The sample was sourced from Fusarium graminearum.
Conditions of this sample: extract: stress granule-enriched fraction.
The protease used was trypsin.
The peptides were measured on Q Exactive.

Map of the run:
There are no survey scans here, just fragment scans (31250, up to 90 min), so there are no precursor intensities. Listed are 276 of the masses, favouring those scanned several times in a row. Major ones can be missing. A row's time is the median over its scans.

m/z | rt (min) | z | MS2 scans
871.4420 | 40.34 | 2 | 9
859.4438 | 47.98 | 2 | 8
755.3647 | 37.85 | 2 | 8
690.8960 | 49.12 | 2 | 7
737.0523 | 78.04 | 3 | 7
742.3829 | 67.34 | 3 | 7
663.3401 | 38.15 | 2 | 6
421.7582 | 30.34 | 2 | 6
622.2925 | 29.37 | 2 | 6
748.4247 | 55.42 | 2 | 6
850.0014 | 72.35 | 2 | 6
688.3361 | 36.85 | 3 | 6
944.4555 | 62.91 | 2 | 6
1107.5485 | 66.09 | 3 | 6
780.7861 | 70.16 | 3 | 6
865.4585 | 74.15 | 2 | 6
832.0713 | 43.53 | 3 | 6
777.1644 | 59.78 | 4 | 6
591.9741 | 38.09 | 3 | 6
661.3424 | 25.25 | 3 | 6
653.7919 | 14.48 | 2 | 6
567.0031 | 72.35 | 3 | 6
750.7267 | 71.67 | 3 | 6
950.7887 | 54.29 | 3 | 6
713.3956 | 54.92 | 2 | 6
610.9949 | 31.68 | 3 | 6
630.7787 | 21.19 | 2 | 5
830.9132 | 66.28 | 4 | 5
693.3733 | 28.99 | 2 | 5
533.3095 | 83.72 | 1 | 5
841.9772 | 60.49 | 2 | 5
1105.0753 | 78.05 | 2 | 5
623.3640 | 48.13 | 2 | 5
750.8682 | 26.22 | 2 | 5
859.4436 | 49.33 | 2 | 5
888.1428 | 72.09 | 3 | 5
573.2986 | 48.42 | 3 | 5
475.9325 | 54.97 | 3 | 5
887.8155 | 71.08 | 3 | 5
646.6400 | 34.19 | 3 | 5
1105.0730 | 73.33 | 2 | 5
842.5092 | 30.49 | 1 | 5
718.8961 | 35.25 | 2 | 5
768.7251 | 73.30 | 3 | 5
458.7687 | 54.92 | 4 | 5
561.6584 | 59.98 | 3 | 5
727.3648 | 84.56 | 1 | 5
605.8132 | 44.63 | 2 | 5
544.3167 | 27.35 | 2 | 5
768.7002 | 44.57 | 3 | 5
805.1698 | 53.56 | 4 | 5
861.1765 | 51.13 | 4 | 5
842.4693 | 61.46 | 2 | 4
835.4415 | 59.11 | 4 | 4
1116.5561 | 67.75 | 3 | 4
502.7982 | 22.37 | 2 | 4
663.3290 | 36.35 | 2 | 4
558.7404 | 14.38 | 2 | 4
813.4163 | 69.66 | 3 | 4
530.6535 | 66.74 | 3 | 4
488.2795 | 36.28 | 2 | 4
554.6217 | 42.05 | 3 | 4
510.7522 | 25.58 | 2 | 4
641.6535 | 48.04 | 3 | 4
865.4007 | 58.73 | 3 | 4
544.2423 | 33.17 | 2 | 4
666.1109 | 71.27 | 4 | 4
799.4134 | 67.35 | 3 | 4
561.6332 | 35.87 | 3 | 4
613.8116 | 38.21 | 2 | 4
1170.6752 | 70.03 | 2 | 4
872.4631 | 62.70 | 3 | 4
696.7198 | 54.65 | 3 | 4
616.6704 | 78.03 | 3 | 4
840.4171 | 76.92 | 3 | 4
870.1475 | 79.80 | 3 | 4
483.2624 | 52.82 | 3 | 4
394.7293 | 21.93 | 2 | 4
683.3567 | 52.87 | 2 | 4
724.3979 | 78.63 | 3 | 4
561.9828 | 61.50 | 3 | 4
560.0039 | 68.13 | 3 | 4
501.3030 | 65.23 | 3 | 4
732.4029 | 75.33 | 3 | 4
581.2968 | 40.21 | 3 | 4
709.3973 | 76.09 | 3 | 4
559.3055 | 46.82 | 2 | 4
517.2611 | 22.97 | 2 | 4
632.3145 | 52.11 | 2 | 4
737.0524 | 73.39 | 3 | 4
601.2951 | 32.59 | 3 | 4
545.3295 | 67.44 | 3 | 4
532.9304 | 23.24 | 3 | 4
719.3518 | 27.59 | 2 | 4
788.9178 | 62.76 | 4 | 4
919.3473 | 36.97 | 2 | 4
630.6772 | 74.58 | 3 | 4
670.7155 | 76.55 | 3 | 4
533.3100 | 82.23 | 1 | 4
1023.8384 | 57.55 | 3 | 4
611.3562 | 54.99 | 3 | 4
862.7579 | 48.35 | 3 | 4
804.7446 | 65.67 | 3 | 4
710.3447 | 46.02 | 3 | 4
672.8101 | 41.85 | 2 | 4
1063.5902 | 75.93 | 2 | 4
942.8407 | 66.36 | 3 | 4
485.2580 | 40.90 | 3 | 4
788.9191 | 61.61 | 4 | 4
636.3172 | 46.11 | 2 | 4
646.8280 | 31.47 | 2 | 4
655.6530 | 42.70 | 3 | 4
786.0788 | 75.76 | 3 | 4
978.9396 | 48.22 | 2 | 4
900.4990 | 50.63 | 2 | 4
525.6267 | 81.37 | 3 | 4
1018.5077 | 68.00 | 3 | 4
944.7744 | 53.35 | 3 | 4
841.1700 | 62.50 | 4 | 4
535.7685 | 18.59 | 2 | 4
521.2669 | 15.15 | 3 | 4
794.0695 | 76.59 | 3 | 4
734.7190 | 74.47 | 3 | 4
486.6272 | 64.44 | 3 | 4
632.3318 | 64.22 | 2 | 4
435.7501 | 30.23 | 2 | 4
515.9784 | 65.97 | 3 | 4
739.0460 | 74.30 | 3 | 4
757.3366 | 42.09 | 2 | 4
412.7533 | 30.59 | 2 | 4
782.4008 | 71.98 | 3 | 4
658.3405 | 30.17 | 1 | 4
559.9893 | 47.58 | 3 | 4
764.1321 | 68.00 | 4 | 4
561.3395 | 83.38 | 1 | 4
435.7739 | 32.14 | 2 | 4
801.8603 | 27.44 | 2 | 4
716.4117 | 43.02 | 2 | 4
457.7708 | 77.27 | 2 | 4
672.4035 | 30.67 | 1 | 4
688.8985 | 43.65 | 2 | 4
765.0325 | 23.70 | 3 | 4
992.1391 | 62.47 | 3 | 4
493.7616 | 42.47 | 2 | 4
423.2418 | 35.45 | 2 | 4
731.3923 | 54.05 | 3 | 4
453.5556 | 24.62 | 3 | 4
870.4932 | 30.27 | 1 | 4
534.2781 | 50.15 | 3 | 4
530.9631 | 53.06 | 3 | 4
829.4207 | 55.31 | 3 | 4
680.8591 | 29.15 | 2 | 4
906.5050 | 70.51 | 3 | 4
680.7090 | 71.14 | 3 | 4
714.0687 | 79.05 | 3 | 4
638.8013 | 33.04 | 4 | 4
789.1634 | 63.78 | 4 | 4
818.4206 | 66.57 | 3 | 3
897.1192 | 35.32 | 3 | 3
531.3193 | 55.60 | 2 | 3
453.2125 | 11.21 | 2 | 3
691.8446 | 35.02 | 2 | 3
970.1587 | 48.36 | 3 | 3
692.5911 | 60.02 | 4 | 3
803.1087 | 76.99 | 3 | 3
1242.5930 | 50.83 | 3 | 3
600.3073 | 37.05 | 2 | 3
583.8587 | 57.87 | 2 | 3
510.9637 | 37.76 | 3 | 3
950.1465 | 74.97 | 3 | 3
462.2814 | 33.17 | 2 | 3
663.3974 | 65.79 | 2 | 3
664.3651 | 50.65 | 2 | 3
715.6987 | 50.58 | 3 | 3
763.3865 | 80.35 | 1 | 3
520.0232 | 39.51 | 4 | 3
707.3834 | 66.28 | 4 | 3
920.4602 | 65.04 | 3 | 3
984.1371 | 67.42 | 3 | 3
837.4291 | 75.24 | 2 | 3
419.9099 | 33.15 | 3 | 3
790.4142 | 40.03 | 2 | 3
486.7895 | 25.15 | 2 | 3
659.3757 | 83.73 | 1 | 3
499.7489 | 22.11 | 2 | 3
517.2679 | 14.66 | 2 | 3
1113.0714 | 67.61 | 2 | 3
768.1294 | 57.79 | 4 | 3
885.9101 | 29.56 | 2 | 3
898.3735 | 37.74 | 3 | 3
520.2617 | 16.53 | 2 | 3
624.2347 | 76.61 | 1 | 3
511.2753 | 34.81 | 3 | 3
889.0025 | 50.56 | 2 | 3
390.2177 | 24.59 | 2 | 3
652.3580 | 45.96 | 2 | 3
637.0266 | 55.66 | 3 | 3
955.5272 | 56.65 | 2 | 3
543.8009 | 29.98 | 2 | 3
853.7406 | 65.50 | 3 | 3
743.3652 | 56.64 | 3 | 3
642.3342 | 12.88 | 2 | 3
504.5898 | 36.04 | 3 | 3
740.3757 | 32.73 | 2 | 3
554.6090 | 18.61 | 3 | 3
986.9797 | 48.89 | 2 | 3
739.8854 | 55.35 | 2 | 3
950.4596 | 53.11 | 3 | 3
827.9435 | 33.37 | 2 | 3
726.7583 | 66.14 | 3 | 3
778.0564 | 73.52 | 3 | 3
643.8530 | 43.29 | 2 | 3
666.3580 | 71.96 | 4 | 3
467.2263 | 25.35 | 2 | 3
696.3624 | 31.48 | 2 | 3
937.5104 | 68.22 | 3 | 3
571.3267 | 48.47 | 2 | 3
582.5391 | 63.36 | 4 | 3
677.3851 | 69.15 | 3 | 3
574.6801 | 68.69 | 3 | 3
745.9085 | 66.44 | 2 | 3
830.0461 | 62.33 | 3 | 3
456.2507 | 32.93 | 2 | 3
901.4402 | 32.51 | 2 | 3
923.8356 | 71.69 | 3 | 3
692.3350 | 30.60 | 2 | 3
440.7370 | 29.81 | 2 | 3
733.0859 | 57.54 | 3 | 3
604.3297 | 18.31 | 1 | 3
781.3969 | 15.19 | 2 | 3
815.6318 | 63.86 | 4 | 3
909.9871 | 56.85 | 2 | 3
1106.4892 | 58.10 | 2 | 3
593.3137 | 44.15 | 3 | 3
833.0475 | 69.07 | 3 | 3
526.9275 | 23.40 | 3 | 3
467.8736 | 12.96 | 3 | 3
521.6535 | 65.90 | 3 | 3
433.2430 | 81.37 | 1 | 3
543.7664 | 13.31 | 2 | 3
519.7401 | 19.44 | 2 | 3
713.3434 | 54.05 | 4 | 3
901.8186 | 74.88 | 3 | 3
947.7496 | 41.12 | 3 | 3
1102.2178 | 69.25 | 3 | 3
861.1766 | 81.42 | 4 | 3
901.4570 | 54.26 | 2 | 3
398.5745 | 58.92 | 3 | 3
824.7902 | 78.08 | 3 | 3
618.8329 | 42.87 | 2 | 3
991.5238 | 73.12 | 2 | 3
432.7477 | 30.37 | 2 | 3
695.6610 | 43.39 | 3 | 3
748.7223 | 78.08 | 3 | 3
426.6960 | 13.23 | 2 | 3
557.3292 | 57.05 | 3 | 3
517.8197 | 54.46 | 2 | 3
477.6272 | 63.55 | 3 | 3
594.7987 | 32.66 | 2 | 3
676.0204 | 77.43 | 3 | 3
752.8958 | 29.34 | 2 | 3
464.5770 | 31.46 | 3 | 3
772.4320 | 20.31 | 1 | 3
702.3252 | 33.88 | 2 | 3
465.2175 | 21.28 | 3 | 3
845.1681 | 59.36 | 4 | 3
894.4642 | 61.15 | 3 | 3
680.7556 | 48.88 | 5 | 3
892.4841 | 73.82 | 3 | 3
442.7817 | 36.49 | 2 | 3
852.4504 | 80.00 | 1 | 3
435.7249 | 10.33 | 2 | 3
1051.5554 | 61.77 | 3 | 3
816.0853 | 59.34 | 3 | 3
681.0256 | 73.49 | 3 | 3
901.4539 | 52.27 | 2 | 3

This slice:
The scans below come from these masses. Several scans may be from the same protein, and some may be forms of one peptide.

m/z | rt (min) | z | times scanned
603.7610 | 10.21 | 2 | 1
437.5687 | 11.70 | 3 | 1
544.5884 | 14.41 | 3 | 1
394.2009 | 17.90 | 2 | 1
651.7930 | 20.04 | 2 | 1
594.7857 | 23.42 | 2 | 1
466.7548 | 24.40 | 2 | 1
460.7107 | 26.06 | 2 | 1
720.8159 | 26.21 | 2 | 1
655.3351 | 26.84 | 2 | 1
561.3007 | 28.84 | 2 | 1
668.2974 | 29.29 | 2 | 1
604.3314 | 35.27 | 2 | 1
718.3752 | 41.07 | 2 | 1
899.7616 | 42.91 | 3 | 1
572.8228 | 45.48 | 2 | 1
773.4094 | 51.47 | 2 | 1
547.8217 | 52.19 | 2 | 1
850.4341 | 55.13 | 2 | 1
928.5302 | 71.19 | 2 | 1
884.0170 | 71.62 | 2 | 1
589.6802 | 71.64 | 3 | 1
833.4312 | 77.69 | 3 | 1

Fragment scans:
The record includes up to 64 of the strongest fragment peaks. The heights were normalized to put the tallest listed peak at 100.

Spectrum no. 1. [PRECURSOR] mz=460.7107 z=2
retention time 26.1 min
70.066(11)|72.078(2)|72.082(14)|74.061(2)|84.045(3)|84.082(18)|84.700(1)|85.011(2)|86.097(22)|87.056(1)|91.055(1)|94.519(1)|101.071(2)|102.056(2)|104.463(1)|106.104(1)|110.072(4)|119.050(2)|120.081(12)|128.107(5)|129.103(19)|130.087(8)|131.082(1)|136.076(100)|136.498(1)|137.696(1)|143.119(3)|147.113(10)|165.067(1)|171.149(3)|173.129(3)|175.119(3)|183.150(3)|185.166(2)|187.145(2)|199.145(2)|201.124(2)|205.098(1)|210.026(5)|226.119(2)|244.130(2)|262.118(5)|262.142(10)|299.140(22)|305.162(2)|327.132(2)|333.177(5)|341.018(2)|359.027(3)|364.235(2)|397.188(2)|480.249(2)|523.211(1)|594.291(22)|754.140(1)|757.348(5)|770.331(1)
Leading candidate: YYGGFADK
P(correct): 99%
From: aldehyde dehydrogenase (NAD(+)) (FGRAMPH1_01T05485, A0A1C3YIP2, Gibberella zeae)
Peak identities:
immonium K-NH3: 84.082
immonium F: 120.081
y1-H2O: 129.103
y1-NH3: 130.087
immonium Y: 136.076
y1: 147.113
int GF: 205.098
y2-H2O: 244.130
int GGF: 262.118
y2: 262.142
a2: 299.140
b2: 327.132
y3: 333.177
y4: 480.249
y6: 594.291
y7: 757.348

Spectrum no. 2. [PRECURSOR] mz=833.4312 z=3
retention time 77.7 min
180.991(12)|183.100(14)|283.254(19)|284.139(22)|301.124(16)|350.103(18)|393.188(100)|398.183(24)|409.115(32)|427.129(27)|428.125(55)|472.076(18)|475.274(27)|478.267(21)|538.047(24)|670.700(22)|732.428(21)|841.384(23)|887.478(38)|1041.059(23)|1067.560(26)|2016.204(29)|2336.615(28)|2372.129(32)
Leading candidate: EPIGVC(+57.02)GQIIPWNFPLAMAAWK
P(correct): 60%
From: aldehyde dehydrogenase (NAD(+)) (FGRAMPH1_01T05485, A0A1C3YIP2, Gibberella zeae), if the peptide is right
Peak identities:
int PWN: 398.183
y4: 475.274
b5-H2O: 478.267
b8: 841.384
y8: 887.478
b10: 1067.560

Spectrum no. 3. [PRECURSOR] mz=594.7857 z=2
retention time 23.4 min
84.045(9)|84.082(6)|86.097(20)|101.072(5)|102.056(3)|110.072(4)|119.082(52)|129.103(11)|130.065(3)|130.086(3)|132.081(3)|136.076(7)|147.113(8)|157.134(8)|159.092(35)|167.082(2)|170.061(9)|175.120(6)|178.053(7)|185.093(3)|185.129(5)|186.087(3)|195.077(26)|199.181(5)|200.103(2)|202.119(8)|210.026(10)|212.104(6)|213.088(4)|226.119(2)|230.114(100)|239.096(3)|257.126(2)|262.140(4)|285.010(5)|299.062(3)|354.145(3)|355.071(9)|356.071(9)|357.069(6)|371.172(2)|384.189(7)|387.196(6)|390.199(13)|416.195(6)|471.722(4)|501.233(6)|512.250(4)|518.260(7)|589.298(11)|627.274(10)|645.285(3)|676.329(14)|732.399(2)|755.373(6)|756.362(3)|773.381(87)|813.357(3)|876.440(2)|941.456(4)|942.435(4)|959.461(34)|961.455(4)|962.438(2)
Leading candidate: TQWPSAQGADK
P(correct): 99%
From: Murein transglycosylase (FUG_LOCUS580631, A0A4E9EMM6, Gibberella zeae)
Peak identities:
immonium Q-NH3: 84.045
immonium K-NH3: 84.082
immonium Q: 101.072
y1-H2O: 129.103
y1-NH3: 130.086
y1: 147.113
immonium W: 159.092
int PS-H2O: 167.082
int PS: 185.093
int QG: 186.087
int AQ: 200.103
a2: 202.119
b2-H2O: 212.104
b2-NH3: 213.088
b2: 230.114
int AQG: 257.126
y2: 262.140
int WPS: 371.172
int PSAQ: 384.189
y8^2: 387.196
y4: 390.199
b3: 416.195
y9-NH3^2: 471.722
y5-NH3: 501.233
int PSAQGA: 512.250
y5: 518.260
y6: 589.298
y7: 676.329
y8-H2O: 755.373
y8-NH3: 756.362
y8: 773.381
y9-H2O: 941.456
y9-NH3: 942.435
y9: 959.461

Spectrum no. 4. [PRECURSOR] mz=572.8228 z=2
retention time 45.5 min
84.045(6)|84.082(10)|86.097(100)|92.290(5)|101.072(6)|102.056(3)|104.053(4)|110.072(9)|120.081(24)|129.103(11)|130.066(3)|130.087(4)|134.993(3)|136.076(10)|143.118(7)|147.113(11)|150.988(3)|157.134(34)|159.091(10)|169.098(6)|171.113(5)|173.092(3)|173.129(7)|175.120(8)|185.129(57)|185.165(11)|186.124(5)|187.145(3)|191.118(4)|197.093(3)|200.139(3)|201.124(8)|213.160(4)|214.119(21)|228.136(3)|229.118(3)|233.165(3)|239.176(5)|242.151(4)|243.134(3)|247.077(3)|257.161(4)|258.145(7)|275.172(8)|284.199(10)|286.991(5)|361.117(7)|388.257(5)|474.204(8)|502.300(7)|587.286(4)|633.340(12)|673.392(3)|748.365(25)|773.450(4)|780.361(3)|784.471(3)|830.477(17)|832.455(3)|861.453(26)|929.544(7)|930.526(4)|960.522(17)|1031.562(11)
Leading candidate: IAVLDMNLQK
P(correct): 99%
From: T-complex protein 1 subunit alpha (FUG_LOCUS337065, A0A2H3HD87, Gibberella zeae)
Peak identities:
immonium Q-NH3: 84.045
immonium K-NH3: 84.082
immonium L/I: 86.097
immonium Q: 101.072
immonium M: 104.053
y1-H2O: 129.103
y1-NH3: 130.087
int AV-CO: 143.118
y1: 147.113
a2: 157.134
int AV: 171.113
b2: 185.129
int VL-CO: 185.165
int NL-CO: 200.139
int LD-CO: 201.124
int VL: 213.160
int NL: 228.136
int LD: 229.118
int LQ: 242.151
int DM: 247.077
y2-H2O: 257.161
y2-NH3: 258.145
y2: 275.172
b3: 284.199
int DMN: 361.117
y3: 388.257
int LDMN: 474.204
y4: 502.300
y5: 633.340
y6: 748.365
y7: 861.453
y8: 960.522
y9: 1031.562

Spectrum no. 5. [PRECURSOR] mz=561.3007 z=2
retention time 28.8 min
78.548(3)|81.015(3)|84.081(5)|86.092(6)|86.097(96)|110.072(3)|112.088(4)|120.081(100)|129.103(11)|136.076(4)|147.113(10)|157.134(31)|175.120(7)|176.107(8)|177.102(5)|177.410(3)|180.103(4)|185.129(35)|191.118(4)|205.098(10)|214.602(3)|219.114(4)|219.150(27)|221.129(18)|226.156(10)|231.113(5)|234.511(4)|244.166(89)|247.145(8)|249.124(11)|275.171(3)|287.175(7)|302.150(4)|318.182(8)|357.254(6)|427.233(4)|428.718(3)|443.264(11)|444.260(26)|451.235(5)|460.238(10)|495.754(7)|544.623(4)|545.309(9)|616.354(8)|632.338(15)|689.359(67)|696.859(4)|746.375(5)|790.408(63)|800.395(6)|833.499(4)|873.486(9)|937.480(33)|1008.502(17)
Leading candidate: IAFTGSTPTAR
P(correct): 99%
From: aldehyde dehydrogenase (NAD(+)) (FGRAMPH1_01T05485, A0A1C3YIP2, Gibberella zeae)
Peak identities:
immonium L/I: 86.097
immonium R-NH3: 112.088
immonium F: 120.081
a2: 157.134
y1: 175.120
b2: 185.129
int AF-CO: 191.118
int AF: 219.114
int FT-CO: 221.129
int FT-H2O: 231.113
int FT: 249.124
y4-NH3: 427.233
y4: 444.260
y9-H2O^2: 460.238
y10-H2O^2: 495.754
y5: 545.309
y6: 632.338
y7: 689.359
y8: 790.408
y9: 937.480
y10: 1008.502

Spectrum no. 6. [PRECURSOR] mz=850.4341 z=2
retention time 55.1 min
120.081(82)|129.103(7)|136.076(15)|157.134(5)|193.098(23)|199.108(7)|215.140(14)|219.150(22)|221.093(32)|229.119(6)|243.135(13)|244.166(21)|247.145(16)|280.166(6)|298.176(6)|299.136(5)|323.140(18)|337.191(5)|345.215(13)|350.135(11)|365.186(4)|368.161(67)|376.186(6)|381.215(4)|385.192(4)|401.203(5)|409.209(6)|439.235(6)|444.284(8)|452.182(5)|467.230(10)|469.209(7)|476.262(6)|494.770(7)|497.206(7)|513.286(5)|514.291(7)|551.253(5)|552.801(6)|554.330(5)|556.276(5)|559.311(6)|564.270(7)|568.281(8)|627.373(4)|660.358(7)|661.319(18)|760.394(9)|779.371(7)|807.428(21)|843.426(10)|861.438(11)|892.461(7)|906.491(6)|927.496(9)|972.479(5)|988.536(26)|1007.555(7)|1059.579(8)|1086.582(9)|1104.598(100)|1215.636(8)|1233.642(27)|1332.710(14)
Leading candidate: GYFVEPTVFTDVTPK
P(correct): 99%
From: aldehyde dehydrogenase (NAD(+)) (FGRAMPH1_01T05485, A0A1C3YIP2, Gibberella zeae)
Peak identities:
immonium F: 120.081
y1-H2O: 129.103
immonium Y: 136.076
a2: 193.098
int PT: 199.108
int FV-CO: 219.150
b2: 221.093
int VE: 229.119
y2: 244.166
int FV: 247.145
int PTV-H2O: 280.166
int PTV: 298.176
y3: 345.215
b3: 368.161
int FVE: 376.186
a4: 439.235
y4: 444.284
b4: 467.230
y10^2: 552.801
y5: 559.311
y6: 660.358
int PTVFTD: 661.319
y7: 807.428
y8: 906.491
y10-H2O: 1086.582
y10: 1104.598
y11-H2O: 1215.636
y11: 1233.642
y12: 1332.710

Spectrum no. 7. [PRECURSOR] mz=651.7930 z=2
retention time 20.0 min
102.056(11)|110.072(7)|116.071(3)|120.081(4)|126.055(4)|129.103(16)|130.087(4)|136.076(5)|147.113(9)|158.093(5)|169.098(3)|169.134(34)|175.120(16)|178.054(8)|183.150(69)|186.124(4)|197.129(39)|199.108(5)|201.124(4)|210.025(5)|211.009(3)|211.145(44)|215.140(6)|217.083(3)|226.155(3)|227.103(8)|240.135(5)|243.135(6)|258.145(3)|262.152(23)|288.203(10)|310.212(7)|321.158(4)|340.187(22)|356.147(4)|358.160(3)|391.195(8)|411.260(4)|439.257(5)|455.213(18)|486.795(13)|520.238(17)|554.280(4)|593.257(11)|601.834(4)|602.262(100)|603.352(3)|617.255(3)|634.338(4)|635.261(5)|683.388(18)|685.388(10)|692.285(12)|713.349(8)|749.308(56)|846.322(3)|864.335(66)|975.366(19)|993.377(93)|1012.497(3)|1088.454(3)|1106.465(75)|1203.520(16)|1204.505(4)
Leading candidate: VPLEDGGDEESR
P(correct): 99%
From: Global transcription regulator FGP1 (FGP1, I1S5P3, Gibberella zeae)
Peak identities:
immonium E: 102.056
y1-NH3: 158.093
a2: 169.134
y1: 175.120
int PL-CO: 183.150
b2: 197.129
int PL: 211.145
int LE-CO: 215.140
int ES: 217.083
int LE: 243.135
y2: 262.152
b3: 310.212
int PLE: 340.187
int LED: 358.160
y3: 391.195
a4: 411.260
b4: 439.257
int PLED: 455.213
y4: 520.238
b5: 554.280
y11-H2O^2: 593.257
y11^2: 602.262
y5-H2O: 617.255
y5: 635.261
y6: 692.285
y7: 749.308
y8-H2O: 846.322
y8: 864.335
y9-H2O: 975.366
y9: 993.377
y10-H2O: 1088.454
y10: 1106.465
y11: 1203.520

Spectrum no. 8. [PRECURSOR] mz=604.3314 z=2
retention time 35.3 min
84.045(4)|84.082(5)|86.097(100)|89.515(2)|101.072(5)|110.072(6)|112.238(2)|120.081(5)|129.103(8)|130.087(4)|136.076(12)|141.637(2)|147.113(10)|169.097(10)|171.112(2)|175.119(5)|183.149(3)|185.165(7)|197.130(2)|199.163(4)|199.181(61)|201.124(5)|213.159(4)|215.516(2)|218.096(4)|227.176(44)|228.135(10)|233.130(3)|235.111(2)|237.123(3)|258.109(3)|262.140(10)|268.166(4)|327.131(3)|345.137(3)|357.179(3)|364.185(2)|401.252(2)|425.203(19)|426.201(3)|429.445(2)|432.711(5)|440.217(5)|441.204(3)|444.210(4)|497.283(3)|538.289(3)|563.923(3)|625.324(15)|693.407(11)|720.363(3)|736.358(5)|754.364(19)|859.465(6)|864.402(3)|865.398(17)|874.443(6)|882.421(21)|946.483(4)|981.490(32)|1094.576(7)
Leading candidate: ILVQESIYDK
P(correct): 99%
From: aldehyde dehydrogenase (NAD(+)) (FGRAMPH1_01T05485, A0A1C3YIP2, Gibberella zeae)
Peak identities:
immonium E-H2O: 84.045
immonium K-NH3: 84.082
immonium L/I: 86.097
immonium Q: 101.072
y1-H2O: 129.103
y1-NH3: 130.087
immonium Y: 136.076
y1: 147.113
int LV-CO: 185.165
a2: 199.181
int SI: 201.124
int LV: 213.159
b2: 227.176
int VQ: 228.135
int QE: 258.109
y2: 262.140
int VQE: 357.179
int SIY: 364.185
y3: 425.203
y7-H2O^2: 432.711
int VQES: 444.210
y4: 538.289
y5: 625.324
y6-H2O: 736.358
y6: 754.364
y7-NH3: 865.398
y7: 882.421
y8: 981.490
y9: 1094.576

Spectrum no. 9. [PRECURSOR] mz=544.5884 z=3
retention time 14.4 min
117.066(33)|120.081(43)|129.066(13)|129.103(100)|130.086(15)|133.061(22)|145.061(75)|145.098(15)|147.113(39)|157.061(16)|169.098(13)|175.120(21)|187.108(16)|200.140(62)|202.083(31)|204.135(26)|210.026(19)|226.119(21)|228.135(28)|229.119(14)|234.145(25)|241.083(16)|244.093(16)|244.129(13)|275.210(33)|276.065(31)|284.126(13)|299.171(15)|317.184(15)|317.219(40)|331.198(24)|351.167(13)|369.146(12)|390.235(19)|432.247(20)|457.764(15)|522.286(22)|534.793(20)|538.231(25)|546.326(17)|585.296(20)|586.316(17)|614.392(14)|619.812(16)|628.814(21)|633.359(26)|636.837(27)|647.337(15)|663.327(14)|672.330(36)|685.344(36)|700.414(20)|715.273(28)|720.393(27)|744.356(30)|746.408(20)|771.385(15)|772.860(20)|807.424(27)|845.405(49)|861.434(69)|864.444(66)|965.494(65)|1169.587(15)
Leading candidate: SGGSSSGFTGSSSGVDKK
P(correct): 99%
From: Murein transglycosylase (FUG_LOCUS580631, A0A4E9EMM6, Gibberella zeae)
Peak identities:
a2: 117.066
immonium F: 120.081
y1-H2O: 129.103
y1-NH3: 130.086
b2: 145.061
y1: 147.113
y3-NH3^2: 187.108
b3: 202.083
int DK: 244.129
y2: 275.210
y6^2: 317.184
y3: 390.235
y5: 546.326
y12^2: 585.296
y13-H2O^2: 619.812
y13^2: 628.814
y6: 633.359
y14-H2O^2: 663.327
y14^2: 672.330
y7: 720.393
y16^2: 744.356
y17^2: 772.860
y8: 807.424
y9: 864.444
y10: 965.494
y12: 1169.587

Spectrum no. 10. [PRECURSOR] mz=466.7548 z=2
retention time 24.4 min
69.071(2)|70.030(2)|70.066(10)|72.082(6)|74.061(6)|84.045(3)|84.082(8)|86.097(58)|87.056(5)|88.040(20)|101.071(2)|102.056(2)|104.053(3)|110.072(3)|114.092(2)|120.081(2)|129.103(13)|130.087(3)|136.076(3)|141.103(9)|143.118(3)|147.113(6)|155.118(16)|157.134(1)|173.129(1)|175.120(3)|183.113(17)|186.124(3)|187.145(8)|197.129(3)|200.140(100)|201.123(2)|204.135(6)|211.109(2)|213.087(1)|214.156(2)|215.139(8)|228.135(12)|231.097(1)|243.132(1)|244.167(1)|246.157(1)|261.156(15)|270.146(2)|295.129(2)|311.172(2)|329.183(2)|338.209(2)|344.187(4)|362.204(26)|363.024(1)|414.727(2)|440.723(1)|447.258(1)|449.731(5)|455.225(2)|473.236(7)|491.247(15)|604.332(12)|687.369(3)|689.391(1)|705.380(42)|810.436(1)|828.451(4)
Leading candidate: NITLETGGK
P(correct): 99%
From: aldehyde dehydrogenase (NAD(+)) (FGRAMPH1_01T05485, A0A1C3YIP2, Gibberella zeae)
Peak identities:
immonium T: 74.061
immonium E-H2O: 84.045
immonium K-NH3: 84.082
immonium L/I: 86.097
a1: 87.056
immonium E: 102.056
y1-H2O: 129.103
y1-NH3: 130.087
y1: 147.113
y2-H2O: 186.124
int IT-CO: 187.145
int IT-H2O: 197.129
a2: 200.140
y2: 204.135
b2-NH3: 211.109
int ET-H2O: 213.087
int IT: 215.139
b2: 228.135
int ET: 231.097
int LE: 243.132
y3: 261.156
b3-H2O: 311.172
b3: 329.183
y4: 362.204
y5-H2O: 473.236
y5: 491.247
y6: 604.332
y7-H2O: 687.369
y7: 705.380

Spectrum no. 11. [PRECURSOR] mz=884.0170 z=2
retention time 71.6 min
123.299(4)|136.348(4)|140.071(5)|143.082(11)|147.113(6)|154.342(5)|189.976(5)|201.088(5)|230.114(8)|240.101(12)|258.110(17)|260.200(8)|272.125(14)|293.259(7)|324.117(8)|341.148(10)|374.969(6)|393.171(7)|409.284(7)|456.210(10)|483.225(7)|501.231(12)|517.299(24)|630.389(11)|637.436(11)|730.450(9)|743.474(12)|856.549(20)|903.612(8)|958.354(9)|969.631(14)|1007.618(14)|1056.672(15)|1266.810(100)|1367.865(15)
Leading candidate: AAEQTPLSILLLGEAIK
P(correct): 99%
From: a variant or close relative of aldehyde dehydrogenase (NAD(+)) (FGRAMPH1_01T05485, A0A1C3YIP2, Gibberella zeae)
Peak identities:
b2: 143.082
y1: 147.113
int AE: 201.088
int QT: 230.114
int EQ-H2O: 240.101
int EQ: 258.110
y2: 260.200
b3: 272.125
int EQTP: 456.210
b5-H2O: 483.225
b5: 501.231
y5: 517.299
y6: 630.389
y7: 743.474
y8: 856.549
y9: 969.631
y10: 1056.672
y12: 1266.810
y13: 1367.865

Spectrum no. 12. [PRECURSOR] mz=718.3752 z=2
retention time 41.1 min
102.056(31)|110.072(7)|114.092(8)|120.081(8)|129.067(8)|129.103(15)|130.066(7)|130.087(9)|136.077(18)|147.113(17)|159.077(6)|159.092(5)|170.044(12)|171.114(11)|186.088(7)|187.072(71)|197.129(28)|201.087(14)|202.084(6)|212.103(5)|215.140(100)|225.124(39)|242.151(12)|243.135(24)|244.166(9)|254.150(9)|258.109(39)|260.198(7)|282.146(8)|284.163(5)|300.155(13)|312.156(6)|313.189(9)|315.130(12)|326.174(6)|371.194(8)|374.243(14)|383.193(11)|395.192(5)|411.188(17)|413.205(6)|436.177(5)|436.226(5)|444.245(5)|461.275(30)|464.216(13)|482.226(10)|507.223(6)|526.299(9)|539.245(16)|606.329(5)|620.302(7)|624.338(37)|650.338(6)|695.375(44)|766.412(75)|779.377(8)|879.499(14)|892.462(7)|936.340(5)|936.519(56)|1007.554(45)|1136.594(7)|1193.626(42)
Leading candidate: ELGEAGLAAYSNIK
P(correct): 99%
From: aldehyde dehydrogenase (NAD(+)) (FGRAMPH1_01T05485, A0A1C3YIP2, Gibberella zeae)
Peak identities:
a1: 102.056
int AG: 129.067
y1-H2O: 129.103
y1-NH3: 130.087
immonium Y: 136.077
y1: 147.113
int GE-CO: 159.077
int LG: 171.114
int GE: 187.072
int EA: 201.087
int SN: 202.084
a2: 215.140
b2-H2O: 225.124
int AGL: 242.151
b2: 243.135
int GEA: 258.109
y2: 260.198
b3-H2O: 282.146
b3: 300.155
int AGLA: 313.189
int GEAG: 315.130
int LGEA: 371.194
y3: 374.243
b4-H2O: 411.188
y4-NH3: 444.245
y4: 461.275
b5-H2O: 482.226
b6-H2O: 539.245
y5-H2O: 606.329
y5: 624.338
y6: 695.375
y7: 766.412
y8: 879.499
y9: 936.519
y10: 1007.554
y11: 1136.594
y12: 1193.626

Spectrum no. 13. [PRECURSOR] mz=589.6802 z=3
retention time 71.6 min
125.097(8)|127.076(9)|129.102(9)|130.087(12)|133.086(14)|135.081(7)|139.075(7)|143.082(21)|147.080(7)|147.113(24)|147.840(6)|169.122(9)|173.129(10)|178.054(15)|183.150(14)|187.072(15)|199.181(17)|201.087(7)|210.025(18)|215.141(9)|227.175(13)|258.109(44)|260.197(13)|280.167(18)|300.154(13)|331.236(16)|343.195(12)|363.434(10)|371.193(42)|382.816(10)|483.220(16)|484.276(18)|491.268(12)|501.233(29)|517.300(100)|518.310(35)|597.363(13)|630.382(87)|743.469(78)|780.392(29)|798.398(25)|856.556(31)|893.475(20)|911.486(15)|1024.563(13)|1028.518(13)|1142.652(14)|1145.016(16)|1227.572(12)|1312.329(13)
Same neutral mass as scan 11, at another charge and at about the same time. Recurring here: that scan's b2, b5, y1, y2, y5, y6, y7 and y8.
Leading candidate: AAEQTPLSILLLGEAIK
P(correct): 99%
From: a variant or close relative of aldehyde dehydrogenase (NAD(+)) (FGRAMPH1_01T05485, A0A1C3YIP2, Gibberella zeae)
Peak identities:
y1-H2O: 129.102
y1-NH3: 130.087
b2: 143.082
y1: 147.113
int GE: 187.072
int IL-CO: 199.181
int AE: 201.087
int IL: 227.175
int EQ: 258.109
y2: 260.197
int LGE: 300.154
y3: 331.236
int LGEA: 371.193
b5-H2O: 483.220
b5: 501.233
y5: 517.300
y6: 630.382
y7: 743.469
b8-H2O: 780.392
b8: 798.398
y8: 856.556
b9-H2O: 893.475
b9: 911.486
b10: 1024.563

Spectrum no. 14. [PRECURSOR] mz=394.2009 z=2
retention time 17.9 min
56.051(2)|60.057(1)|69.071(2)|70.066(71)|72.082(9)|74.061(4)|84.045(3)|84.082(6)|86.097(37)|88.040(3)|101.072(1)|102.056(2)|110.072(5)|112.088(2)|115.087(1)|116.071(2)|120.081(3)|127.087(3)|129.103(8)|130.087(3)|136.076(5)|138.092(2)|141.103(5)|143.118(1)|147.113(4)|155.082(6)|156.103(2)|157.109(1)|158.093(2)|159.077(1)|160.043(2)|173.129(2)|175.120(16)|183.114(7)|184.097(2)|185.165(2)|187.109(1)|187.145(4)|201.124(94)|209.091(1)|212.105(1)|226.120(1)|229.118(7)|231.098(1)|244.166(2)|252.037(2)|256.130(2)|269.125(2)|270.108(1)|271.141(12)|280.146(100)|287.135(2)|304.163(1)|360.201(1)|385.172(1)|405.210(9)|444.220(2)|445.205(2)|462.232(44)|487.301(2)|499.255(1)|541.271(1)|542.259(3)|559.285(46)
Leading candidate: DLPGTER
P(correct): 99%
From: aldehyde dehydrogenase (NAD(+)) (FGRAMPH1_01T05485, A0A1C3YIP2, Gibberella zeae)
Peak identities:
immonium P: 70.066
immonium T: 74.061
immonium E-H2O: 84.045
immonium L/I: 86.097
a1: 88.040
immonium E: 102.056
immonium R-NH3: 112.088
int PG-CO: 127.087
int PG: 155.082
y1-H2O: 157.109
y1-NH3: 158.093
int GT: 159.077
y1: 175.120
a2: 201.124
b2: 229.118
int TE: 231.098
int PGT: 256.130
y5-H2O^2: 271.141
y5^2: 280.146
y2-NH3: 287.135
y2: 304.163
int PGTE: 385.172
y3: 405.210
y4-H2O: 444.220
y4-NH3: 445.205
y4: 462.232
y5-H2O: 541.271
y5-NH3: 542.259
y5: 559.285

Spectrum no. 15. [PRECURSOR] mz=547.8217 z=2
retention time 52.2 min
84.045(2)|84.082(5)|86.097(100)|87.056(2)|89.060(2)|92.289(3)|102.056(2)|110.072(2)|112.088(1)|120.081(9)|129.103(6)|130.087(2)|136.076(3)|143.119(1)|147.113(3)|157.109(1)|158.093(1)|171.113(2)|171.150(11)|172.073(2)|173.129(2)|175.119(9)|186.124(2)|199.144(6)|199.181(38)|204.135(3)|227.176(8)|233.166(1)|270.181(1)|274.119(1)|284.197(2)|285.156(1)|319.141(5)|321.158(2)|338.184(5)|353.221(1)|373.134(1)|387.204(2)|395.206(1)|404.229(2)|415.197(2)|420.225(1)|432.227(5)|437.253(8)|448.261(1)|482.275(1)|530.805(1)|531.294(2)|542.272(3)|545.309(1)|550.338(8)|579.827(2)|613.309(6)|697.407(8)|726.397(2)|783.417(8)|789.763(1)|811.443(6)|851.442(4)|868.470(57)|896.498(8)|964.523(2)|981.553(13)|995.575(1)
Leading candidate: ILGNFLVYR
P(correct): 99%
From: Global transcription regulator FGP1 (FGP1, I1S5P3, Gibberella zeae)
Peak identities:
immonium L/I: 86.097
immonium N: 87.056
immonium R-NH3: 112.088
immonium F: 120.081
immonium Y: 136.076
int LG-CO: 143.119
y1-H2O: 157.109
y1-NH3: 158.093
int LG: 171.113
int GN: 172.073
y1: 175.119
a2: 199.181
b2: 227.176
b3: 284.197
int LGN: 285.156
int GNF: 319.141
y2-NH3: 321.158
y2: 338.184
y3-NH3: 420.225
int LGNF: 432.227
y3: 437.253
b5: 545.309
y4: 550.338
y5: 697.407
y6: 811.443
y7-NH3: 851.442
y7: 868.470
y8-NH3: 964.523
y8: 981.553

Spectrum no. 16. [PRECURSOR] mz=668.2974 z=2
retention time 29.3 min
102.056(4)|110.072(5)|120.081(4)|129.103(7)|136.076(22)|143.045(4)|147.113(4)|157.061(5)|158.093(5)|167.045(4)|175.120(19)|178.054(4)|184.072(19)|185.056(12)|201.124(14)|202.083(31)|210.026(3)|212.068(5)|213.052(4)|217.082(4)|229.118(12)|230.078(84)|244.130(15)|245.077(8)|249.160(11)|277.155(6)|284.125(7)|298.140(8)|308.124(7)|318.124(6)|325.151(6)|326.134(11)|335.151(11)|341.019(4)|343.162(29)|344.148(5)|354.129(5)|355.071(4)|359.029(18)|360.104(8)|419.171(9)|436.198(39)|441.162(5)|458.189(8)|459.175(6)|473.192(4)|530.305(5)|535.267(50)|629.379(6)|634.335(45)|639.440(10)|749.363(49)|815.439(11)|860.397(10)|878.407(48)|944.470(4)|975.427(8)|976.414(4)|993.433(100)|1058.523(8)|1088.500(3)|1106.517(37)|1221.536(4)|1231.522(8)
Leading candidate: NDLDEDVVTC(+57.02)R
P(correct): 99%
From: Murein transglycosylase (FUG_LOCUS580631, A0A4E9EMM6, Gibberella zeae)
Peak identities:
immonium E: 102.056
y1-NH3: 158.093
y1: 175.120
int VT: 201.124
a2: 202.083
b2-H2O: 212.068
b2-NH3: 213.052
int DE-CO: 217.082
int DL: 229.118
b2: 230.078
int DE: 245.077
y2-NH3: 318.124
b3-H2O: 325.151
b3-NH3: 326.134
y2: 335.151
b3: 343.162
int DLD: 344.148
int DED: 360.104
y3-NH3: 419.171
y3: 436.198
b4-NH3: 441.162
b4: 458.189
int DEDV: 459.175
int DLDE: 473.192
y4: 535.267
y5: 634.335
y6: 749.363
y7-H2O: 860.397
y7: 878.407
y8-H2O: 975.427
y8-NH3: 976.414
y8: 993.433
y9-H2O: 1088.500
y9: 1106.517
y10: 1221.536

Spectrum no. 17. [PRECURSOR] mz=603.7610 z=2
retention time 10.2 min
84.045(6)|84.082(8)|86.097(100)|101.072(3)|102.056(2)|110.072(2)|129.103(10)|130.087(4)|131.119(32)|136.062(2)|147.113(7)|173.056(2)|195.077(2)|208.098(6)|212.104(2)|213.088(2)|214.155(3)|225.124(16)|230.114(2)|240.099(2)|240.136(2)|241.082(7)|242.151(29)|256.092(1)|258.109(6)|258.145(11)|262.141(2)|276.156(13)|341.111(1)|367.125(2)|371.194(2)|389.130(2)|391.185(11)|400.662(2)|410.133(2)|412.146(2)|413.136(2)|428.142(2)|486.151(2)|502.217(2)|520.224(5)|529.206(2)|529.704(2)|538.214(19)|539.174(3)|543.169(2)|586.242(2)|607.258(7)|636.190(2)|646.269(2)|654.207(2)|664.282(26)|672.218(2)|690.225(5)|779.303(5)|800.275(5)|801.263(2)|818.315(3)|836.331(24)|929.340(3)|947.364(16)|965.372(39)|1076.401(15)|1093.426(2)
Leading candidate: IQEGDGSEDEK
P(correct): 99%
From: T-complex protein 1 subunit alpha (FUG_LOCUS337065, A0A2H3HD87, Gibberella zeae)
Peak identities:
immonium E-H2O: 84.045
immonium K-NH3: 84.082
immonium L/I: 86.097
immonium Q: 101.072
immonium E: 102.056
y1-H2O: 129.103
y1-NH3: 130.087
y1: 147.113
int GD: 173.056
a2: 214.155
b2-NH3: 225.124
int QE-CO: 230.114
int QE-H2O: 240.099
b2: 242.151
int QE: 258.109
y2-H2O: 258.145
y2: 276.156
b3: 371.194
int DGSE: 389.130
y3: 391.185
y4-H2O: 502.217
y4: 520.224
y10-H2O^2: 538.214
y5: 607.258
y6-H2O: 646.269
y6: 664.282
y7: 779.303
y8-H2O: 818.315
y8: 836.331
y9-H2O: 947.364
y9: 965.372
y10-NH3: 1076.401
y10: 1093.426

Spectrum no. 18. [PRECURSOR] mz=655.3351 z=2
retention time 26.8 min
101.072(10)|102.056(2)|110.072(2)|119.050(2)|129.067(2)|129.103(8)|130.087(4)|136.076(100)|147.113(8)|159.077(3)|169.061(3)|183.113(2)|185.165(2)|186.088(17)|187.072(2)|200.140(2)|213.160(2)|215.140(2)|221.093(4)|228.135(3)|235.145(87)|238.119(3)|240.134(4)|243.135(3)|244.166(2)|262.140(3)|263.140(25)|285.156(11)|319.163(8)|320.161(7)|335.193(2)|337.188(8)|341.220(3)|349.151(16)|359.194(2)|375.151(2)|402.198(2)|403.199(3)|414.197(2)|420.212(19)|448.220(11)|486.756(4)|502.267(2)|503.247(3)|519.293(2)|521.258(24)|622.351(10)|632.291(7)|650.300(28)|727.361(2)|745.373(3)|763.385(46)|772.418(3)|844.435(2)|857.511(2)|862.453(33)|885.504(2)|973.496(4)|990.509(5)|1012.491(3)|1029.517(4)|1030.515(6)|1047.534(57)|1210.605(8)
Leading candidate: VYGQVIETTGDK
P(correct): 99%
From: aldehyde dehydrogenase (NAD(+)) (FGRAMPH1_01T05485, A0A1C3YIP2, Gibberella zeae)
Peak identities:
immonium Q: 101.072
immonium E: 102.056
y1-H2O: 129.103
y1-NH3: 130.087
immonium Y: 136.076
y1: 147.113
int TG: 159.077
int VI-CO: 185.165
int GQ: 186.088
int QV-CO: 200.140
int VI: 213.160
int IE-CO: 215.140
int YG: 221.093
int QV: 228.135
a2: 235.145
int IE: 243.135
y2: 262.140
b2: 263.140
int GQV: 285.156
y3: 319.163
b3: 320.161
int QVI: 341.220
int YGQ: 349.151
int TTGD: 375.151
y4-H2O: 402.198
y4: 420.212
b4: 448.220
y9-H2O^2: 486.756
y5-H2O: 503.247
y5: 521.258
y6-H2O: 632.291
y6: 650.300
y7-H2O: 745.373
y7: 763.385
y8-H2O: 844.435
y8: 862.453
b9-H2O: 973.496
y9: 990.509
y10-H2O: 1029.517
b10-H2O: 1030.515
y10: 1047.534
y11: 1210.605

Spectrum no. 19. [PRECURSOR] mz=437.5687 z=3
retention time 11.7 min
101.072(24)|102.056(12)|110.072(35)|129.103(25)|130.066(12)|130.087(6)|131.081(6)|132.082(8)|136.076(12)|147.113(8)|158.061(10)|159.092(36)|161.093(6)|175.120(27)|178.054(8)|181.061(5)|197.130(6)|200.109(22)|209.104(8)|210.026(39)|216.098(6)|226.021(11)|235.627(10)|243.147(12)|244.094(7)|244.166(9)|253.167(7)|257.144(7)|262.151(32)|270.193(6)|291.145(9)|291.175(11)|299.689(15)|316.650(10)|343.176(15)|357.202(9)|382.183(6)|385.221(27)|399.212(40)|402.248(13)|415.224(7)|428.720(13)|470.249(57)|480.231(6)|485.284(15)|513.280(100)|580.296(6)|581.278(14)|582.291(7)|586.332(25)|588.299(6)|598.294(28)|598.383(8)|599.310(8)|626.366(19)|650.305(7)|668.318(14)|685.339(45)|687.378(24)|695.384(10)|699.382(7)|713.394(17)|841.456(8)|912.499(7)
Leading candidate: LRDQISQAHSR
P(correct): 99%
From: Cyanate hydratase (cyn1, A0A9N8RH28, Gibberella zeae)
Peak identities:
immonium Q: 101.072
immonium H: 110.072
y1: 175.120
y3^2: 200.109
int AH: 209.104
int SQ: 216.098
y4^2: 235.627
int DQ: 244.094
b2-NH3: 253.167
b4^2: 257.144
y2: 262.151
b2: 270.193
y5-NH3^2: 291.145
y6^2: 343.176
b6^2: 357.202
y3-NH3: 382.183
b3: 385.221
y3: 399.212
y4: 470.249
a4: 485.284
b4: 513.280
y5-H2O: 580.296
y5-NH3: 581.278
y10^2: 599.310
b5: 626.366
y6-NH3: 668.318
y6: 685.339
b6-H2O: 695.384
b6: 713.394
b7: 841.456
b8: 912.499

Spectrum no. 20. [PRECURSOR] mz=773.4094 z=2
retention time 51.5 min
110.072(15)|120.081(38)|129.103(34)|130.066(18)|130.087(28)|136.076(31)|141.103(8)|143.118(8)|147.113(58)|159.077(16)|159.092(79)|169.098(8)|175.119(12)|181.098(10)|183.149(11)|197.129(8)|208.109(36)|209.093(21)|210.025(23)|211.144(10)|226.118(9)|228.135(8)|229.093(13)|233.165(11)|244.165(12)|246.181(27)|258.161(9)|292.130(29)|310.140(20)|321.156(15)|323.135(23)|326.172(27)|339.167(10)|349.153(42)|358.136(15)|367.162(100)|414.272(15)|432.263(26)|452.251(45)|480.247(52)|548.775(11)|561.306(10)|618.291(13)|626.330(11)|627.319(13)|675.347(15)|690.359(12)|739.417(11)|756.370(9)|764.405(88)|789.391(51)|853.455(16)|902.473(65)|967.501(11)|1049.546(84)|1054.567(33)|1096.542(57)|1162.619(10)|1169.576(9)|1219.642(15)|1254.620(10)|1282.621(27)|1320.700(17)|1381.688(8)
Leading candidate: QPTGLFINNEWVK
P(correct): 99%
From: aldehyde dehydrogenase (NAD(+)) (FGRAMPH1_01T05485, A0A1C3YIP2, Gibberella zeae)
Peak identities:
immonium F: 120.081
y1-H2O: 129.103
y1-NH3: 130.087
y1: 147.113
int TG: 159.077
immonium W: 159.092
b2-H2O: 208.109
b2-NH3: 209.093
b2: 226.118
int IN: 228.135
int NN: 229.093
y2: 246.181
b3-NH3: 310.140
int NNE: 358.136
b4-NH3: 367.162
y3: 432.263
b5-NH3: 480.247
y4: 561.306
b6-H2O: 626.330
b6-NH3: 627.319
y5: 675.347
b7-H2O: 739.417
prec-H2O^2: 764.405
y6: 789.391
b8-H2O: 853.455
y7: 902.473
b9-H2O: 967.501
y8: 1049.546
b10-H2O: 1096.542
y9: 1162.619
y10: 1219.642
b11-H2O: 1282.621
y11: 1320.700
b12-H2O: 1381.688

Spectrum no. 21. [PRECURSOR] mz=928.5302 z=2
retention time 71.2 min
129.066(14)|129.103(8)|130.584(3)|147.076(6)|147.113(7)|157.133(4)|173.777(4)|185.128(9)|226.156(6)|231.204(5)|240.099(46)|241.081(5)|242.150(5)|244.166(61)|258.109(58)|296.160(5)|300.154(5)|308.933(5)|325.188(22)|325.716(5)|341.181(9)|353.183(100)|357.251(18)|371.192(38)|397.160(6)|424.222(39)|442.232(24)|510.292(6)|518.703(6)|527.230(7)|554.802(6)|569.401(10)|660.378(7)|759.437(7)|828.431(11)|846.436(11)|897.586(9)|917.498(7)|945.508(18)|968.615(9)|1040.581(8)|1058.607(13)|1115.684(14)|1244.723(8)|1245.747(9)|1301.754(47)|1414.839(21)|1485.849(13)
Leading candidate: EQLAIGEFAQSLLVIPK
P(correct): 99%
From: T-complex protein 1 subunit alpha (FUG_LOCUS337065, A0A2H3HD87, Gibberella zeae)
Peak identities:
y1-H2O: 129.103
y1: 147.113
int LA-CO: 157.133
int LA: 185.128
y2-H2O: 226.156
b2-H2O: 240.099
b2-NH3: 241.081
int QL: 242.150
y2: 244.166
b2: 258.109
int IGE: 300.154
b3-H2O: 353.183
y3: 357.251
b3: 371.192
b4-H2O: 424.222
b4: 442.232
y5: 569.401
y8: 897.586
y9: 968.615
y10: 1115.684
y11: 1244.723
y12: 1301.754
y13: 1414.839
y14: 1485.849

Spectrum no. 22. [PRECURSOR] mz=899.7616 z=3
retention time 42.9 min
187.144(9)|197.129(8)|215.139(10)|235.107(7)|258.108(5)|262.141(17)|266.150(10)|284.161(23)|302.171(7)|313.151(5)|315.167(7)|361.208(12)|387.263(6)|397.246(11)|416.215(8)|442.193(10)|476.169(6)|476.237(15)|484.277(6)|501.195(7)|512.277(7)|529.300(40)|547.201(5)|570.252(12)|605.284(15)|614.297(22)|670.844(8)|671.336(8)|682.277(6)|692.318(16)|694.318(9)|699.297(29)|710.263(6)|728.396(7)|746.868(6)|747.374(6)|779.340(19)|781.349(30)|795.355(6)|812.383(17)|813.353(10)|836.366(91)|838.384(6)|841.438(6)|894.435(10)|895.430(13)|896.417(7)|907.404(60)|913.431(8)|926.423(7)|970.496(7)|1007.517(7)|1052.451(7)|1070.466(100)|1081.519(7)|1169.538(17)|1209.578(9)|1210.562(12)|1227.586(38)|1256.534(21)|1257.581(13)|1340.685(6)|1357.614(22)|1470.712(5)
Leading candidate: ITSINPTNEQEITSVYAGSSEDVDK
P(correct): 99%
From: aldehyde dehydrogenase (NAD(+)) (FGRAMPH1_01T05485, A0A1C3YIP2, Gibberella zeae)
Peak identities:
a2: 187.144
b2-H2O: 197.129
b2: 215.139
int YA: 235.107
int EQ: 258.108
y2: 262.141
b3-H2O: 284.161
b3: 302.171
int NPT: 313.151
int SIN: 315.167
y3: 361.208
b4-H2O: 397.246
int TSIN: 416.215
int PTNE: 442.193
y4: 476.237
int NEQE: 501.195
b5-NH3: 512.277
b5: 529.300
int PTNEQ: 570.252
y5: 605.284
y6: 692.318
int PTNEQE: 699.297
y7: 779.340
y8: 836.366
b8: 841.438
y9: 907.404
b9: 970.496
y10-H2O: 1052.451
y10: 1070.466
b10-NH3: 1081.519
y11: 1169.538
b11-H2O: 1209.578
b11-NH3: 1210.562
b11: 1227.586
b12: 1340.685
y13: 1357.614
y14: 1470.712

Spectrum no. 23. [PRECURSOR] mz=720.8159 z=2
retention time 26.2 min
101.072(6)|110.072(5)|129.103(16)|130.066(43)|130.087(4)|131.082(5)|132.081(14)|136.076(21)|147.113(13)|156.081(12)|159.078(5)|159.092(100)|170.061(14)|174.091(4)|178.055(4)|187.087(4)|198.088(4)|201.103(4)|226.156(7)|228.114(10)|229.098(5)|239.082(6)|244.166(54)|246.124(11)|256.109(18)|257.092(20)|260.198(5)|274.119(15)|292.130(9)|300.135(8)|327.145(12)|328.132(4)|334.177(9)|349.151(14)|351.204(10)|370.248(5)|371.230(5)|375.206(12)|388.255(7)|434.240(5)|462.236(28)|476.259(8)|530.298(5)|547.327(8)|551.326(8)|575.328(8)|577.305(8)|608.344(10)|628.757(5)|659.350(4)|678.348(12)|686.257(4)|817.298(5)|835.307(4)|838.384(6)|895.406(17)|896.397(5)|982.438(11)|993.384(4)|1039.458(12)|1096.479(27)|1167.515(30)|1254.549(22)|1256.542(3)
Leading candidate: WSAGGSGC(+57.02)TTTMPK
P(correct): 99%
From: Murein transglycosylase (FUG_LOCUS580631, A0A4E9EMM6, Gibberella zeae)
Peak identities:
y1-H2O: 129.103
y1-NH3: 130.087
int SA-CO: 131.082
y1: 147.113
int SA: 159.078
immonium W: 159.092
y2-H2O: 226.156
y2: 244.166
a2: 246.124
b2-H2O: 256.109
b2: 274.119
b3-H2O: 327.145
y3: 375.206
y4: 476.259
y5: 577.305
y6: 678.348
y7: 838.384
y8: 895.406
y9: 982.438
y10: 1039.458
y11: 1096.479
y12: 1167.515
y13: 1254.549

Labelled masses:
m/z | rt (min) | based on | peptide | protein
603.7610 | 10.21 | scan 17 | IQEGDGSEDEK | T-complex protein 1 subunit alpha (A0A2H3HD87)
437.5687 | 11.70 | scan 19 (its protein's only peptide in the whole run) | LRDQISQAHSR | cyn1 (rests on one peptide)
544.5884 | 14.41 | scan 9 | SGGSSSGFTGSSSGVDKK | Murein transglycosylase (A0A4E9EMM6)
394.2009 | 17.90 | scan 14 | DLPGTER | aldehyde dehydrogenase (NAD(+)) (A0A1C3YIP2)
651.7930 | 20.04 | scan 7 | VPLEDGGDEESR | FGP1
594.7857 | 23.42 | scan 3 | TQWPSAQGADK | Murein transglycosylase (A0A4E9EMM6)
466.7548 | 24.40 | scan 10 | NITLETGGK | aldehyde dehydrogenase (NAD(+)) (A0A1C3YIP2)
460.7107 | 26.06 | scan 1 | YYGGFADK | aldehyde dehydrogenase (NAD(+)) (A0A1C3YIP2)
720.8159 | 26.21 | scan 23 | WSAGGSGC(+57.02)TTTMPK | Murein transglycosylase (A0A4E9EMM6)
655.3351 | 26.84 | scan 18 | VYGQVIETTGDK | aldehyde dehydrogenase (NAD(+)) (A0A1C3YIP2)
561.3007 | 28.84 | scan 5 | IAFTGSTPTAR | aldehyde dehydrogenase (NAD(+)) (A0A1C3YIP2)
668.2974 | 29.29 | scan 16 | NDLDEDVVTC(+57.02)R | Murein transglycosylase (A0A4E9EMM6)
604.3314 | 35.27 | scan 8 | ILVQESIYDK | aldehyde dehydrogenase (NAD(+)) (A0A1C3YIP2)
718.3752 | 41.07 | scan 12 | ELGEAGLAAYSNIK | aldehyde dehydrogenase (NAD(+)) (A0A1C3YIP2)
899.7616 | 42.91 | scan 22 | ITSINPTNEQEITSVYAGSSEDVDK | aldehyde dehydrogenase (NAD(+)) (A0A1C3YIP2)
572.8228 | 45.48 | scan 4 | IAVLDMNLQK | T-complex protein 1 subunit alpha (A0A2H3HD87)
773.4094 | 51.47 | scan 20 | QPTGLFINNEWVK | aldehyde dehydrogenase (NAD(+)) (A0A1C3YIP2)
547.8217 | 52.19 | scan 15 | ILGNFLVYR | FGP1
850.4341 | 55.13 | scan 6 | GYFVEPTVFTDVTPK | aldehyde dehydrogenase (NAD(+)) (A0A1C3YIP2)
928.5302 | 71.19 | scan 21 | EQLAIGEFAQSLLVIPK | T-complex protein 1 subunit alpha (A0A2H3HD87)
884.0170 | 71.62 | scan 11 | AAEQTPLSILLLGEAIK | a variant or close relative of aldehyde dehydrogenase (NAD(+)) (A0A1C3YIP2)
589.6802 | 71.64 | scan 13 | AAEQTPLSILLLGEAIK | a variant or close relative of aldehyde dehydrogenase (NAD(+)) (A0A1C3YIP2)
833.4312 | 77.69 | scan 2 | EPIGVC(+57.02)GQIIPWNFPLAMAAWK (uncertain) | aldehyde dehydrogenase (NAD(+)) (A0A1C3YIP2), if the peptide is right

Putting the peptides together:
- Scans 1, 5, 6, 8, 10, 11, 12, 13, 14, 18, 20 and 22: 11 peptides of aldehyde dehydrogenase (NAD(+)) (FGRAMPH1_01T05485, A0A1C3YIP2, Gibberella zeae) or of its close relatives. Scan 2 may belong here too.
- Scans 3, 9, 16 and 23: 4 peptides of Murein transglycosylase (FUG_LOCUS580631, A0A4E9EMM6, Gibberella zeae). These scans cover residues 263-280, 353-363, 399-409 and 529-542 of its 551 residues.
- Scans 4, 17 and 21: 3 peptides of T-complex protein 1 subunit alpha (FUG_LOCUS337065, A0A2H3HD87, Gibberella zeae). These scans cover residues 242-251, 442-458 and 485-495 of its 565 residues.
- Scans 7 and 15: 2 peptides of Global transcription regulator FGP1 (FGP1, I1S5P3, Gibberella zeae). These scans cover residues 77-85 and 218-229 of its 342 residues.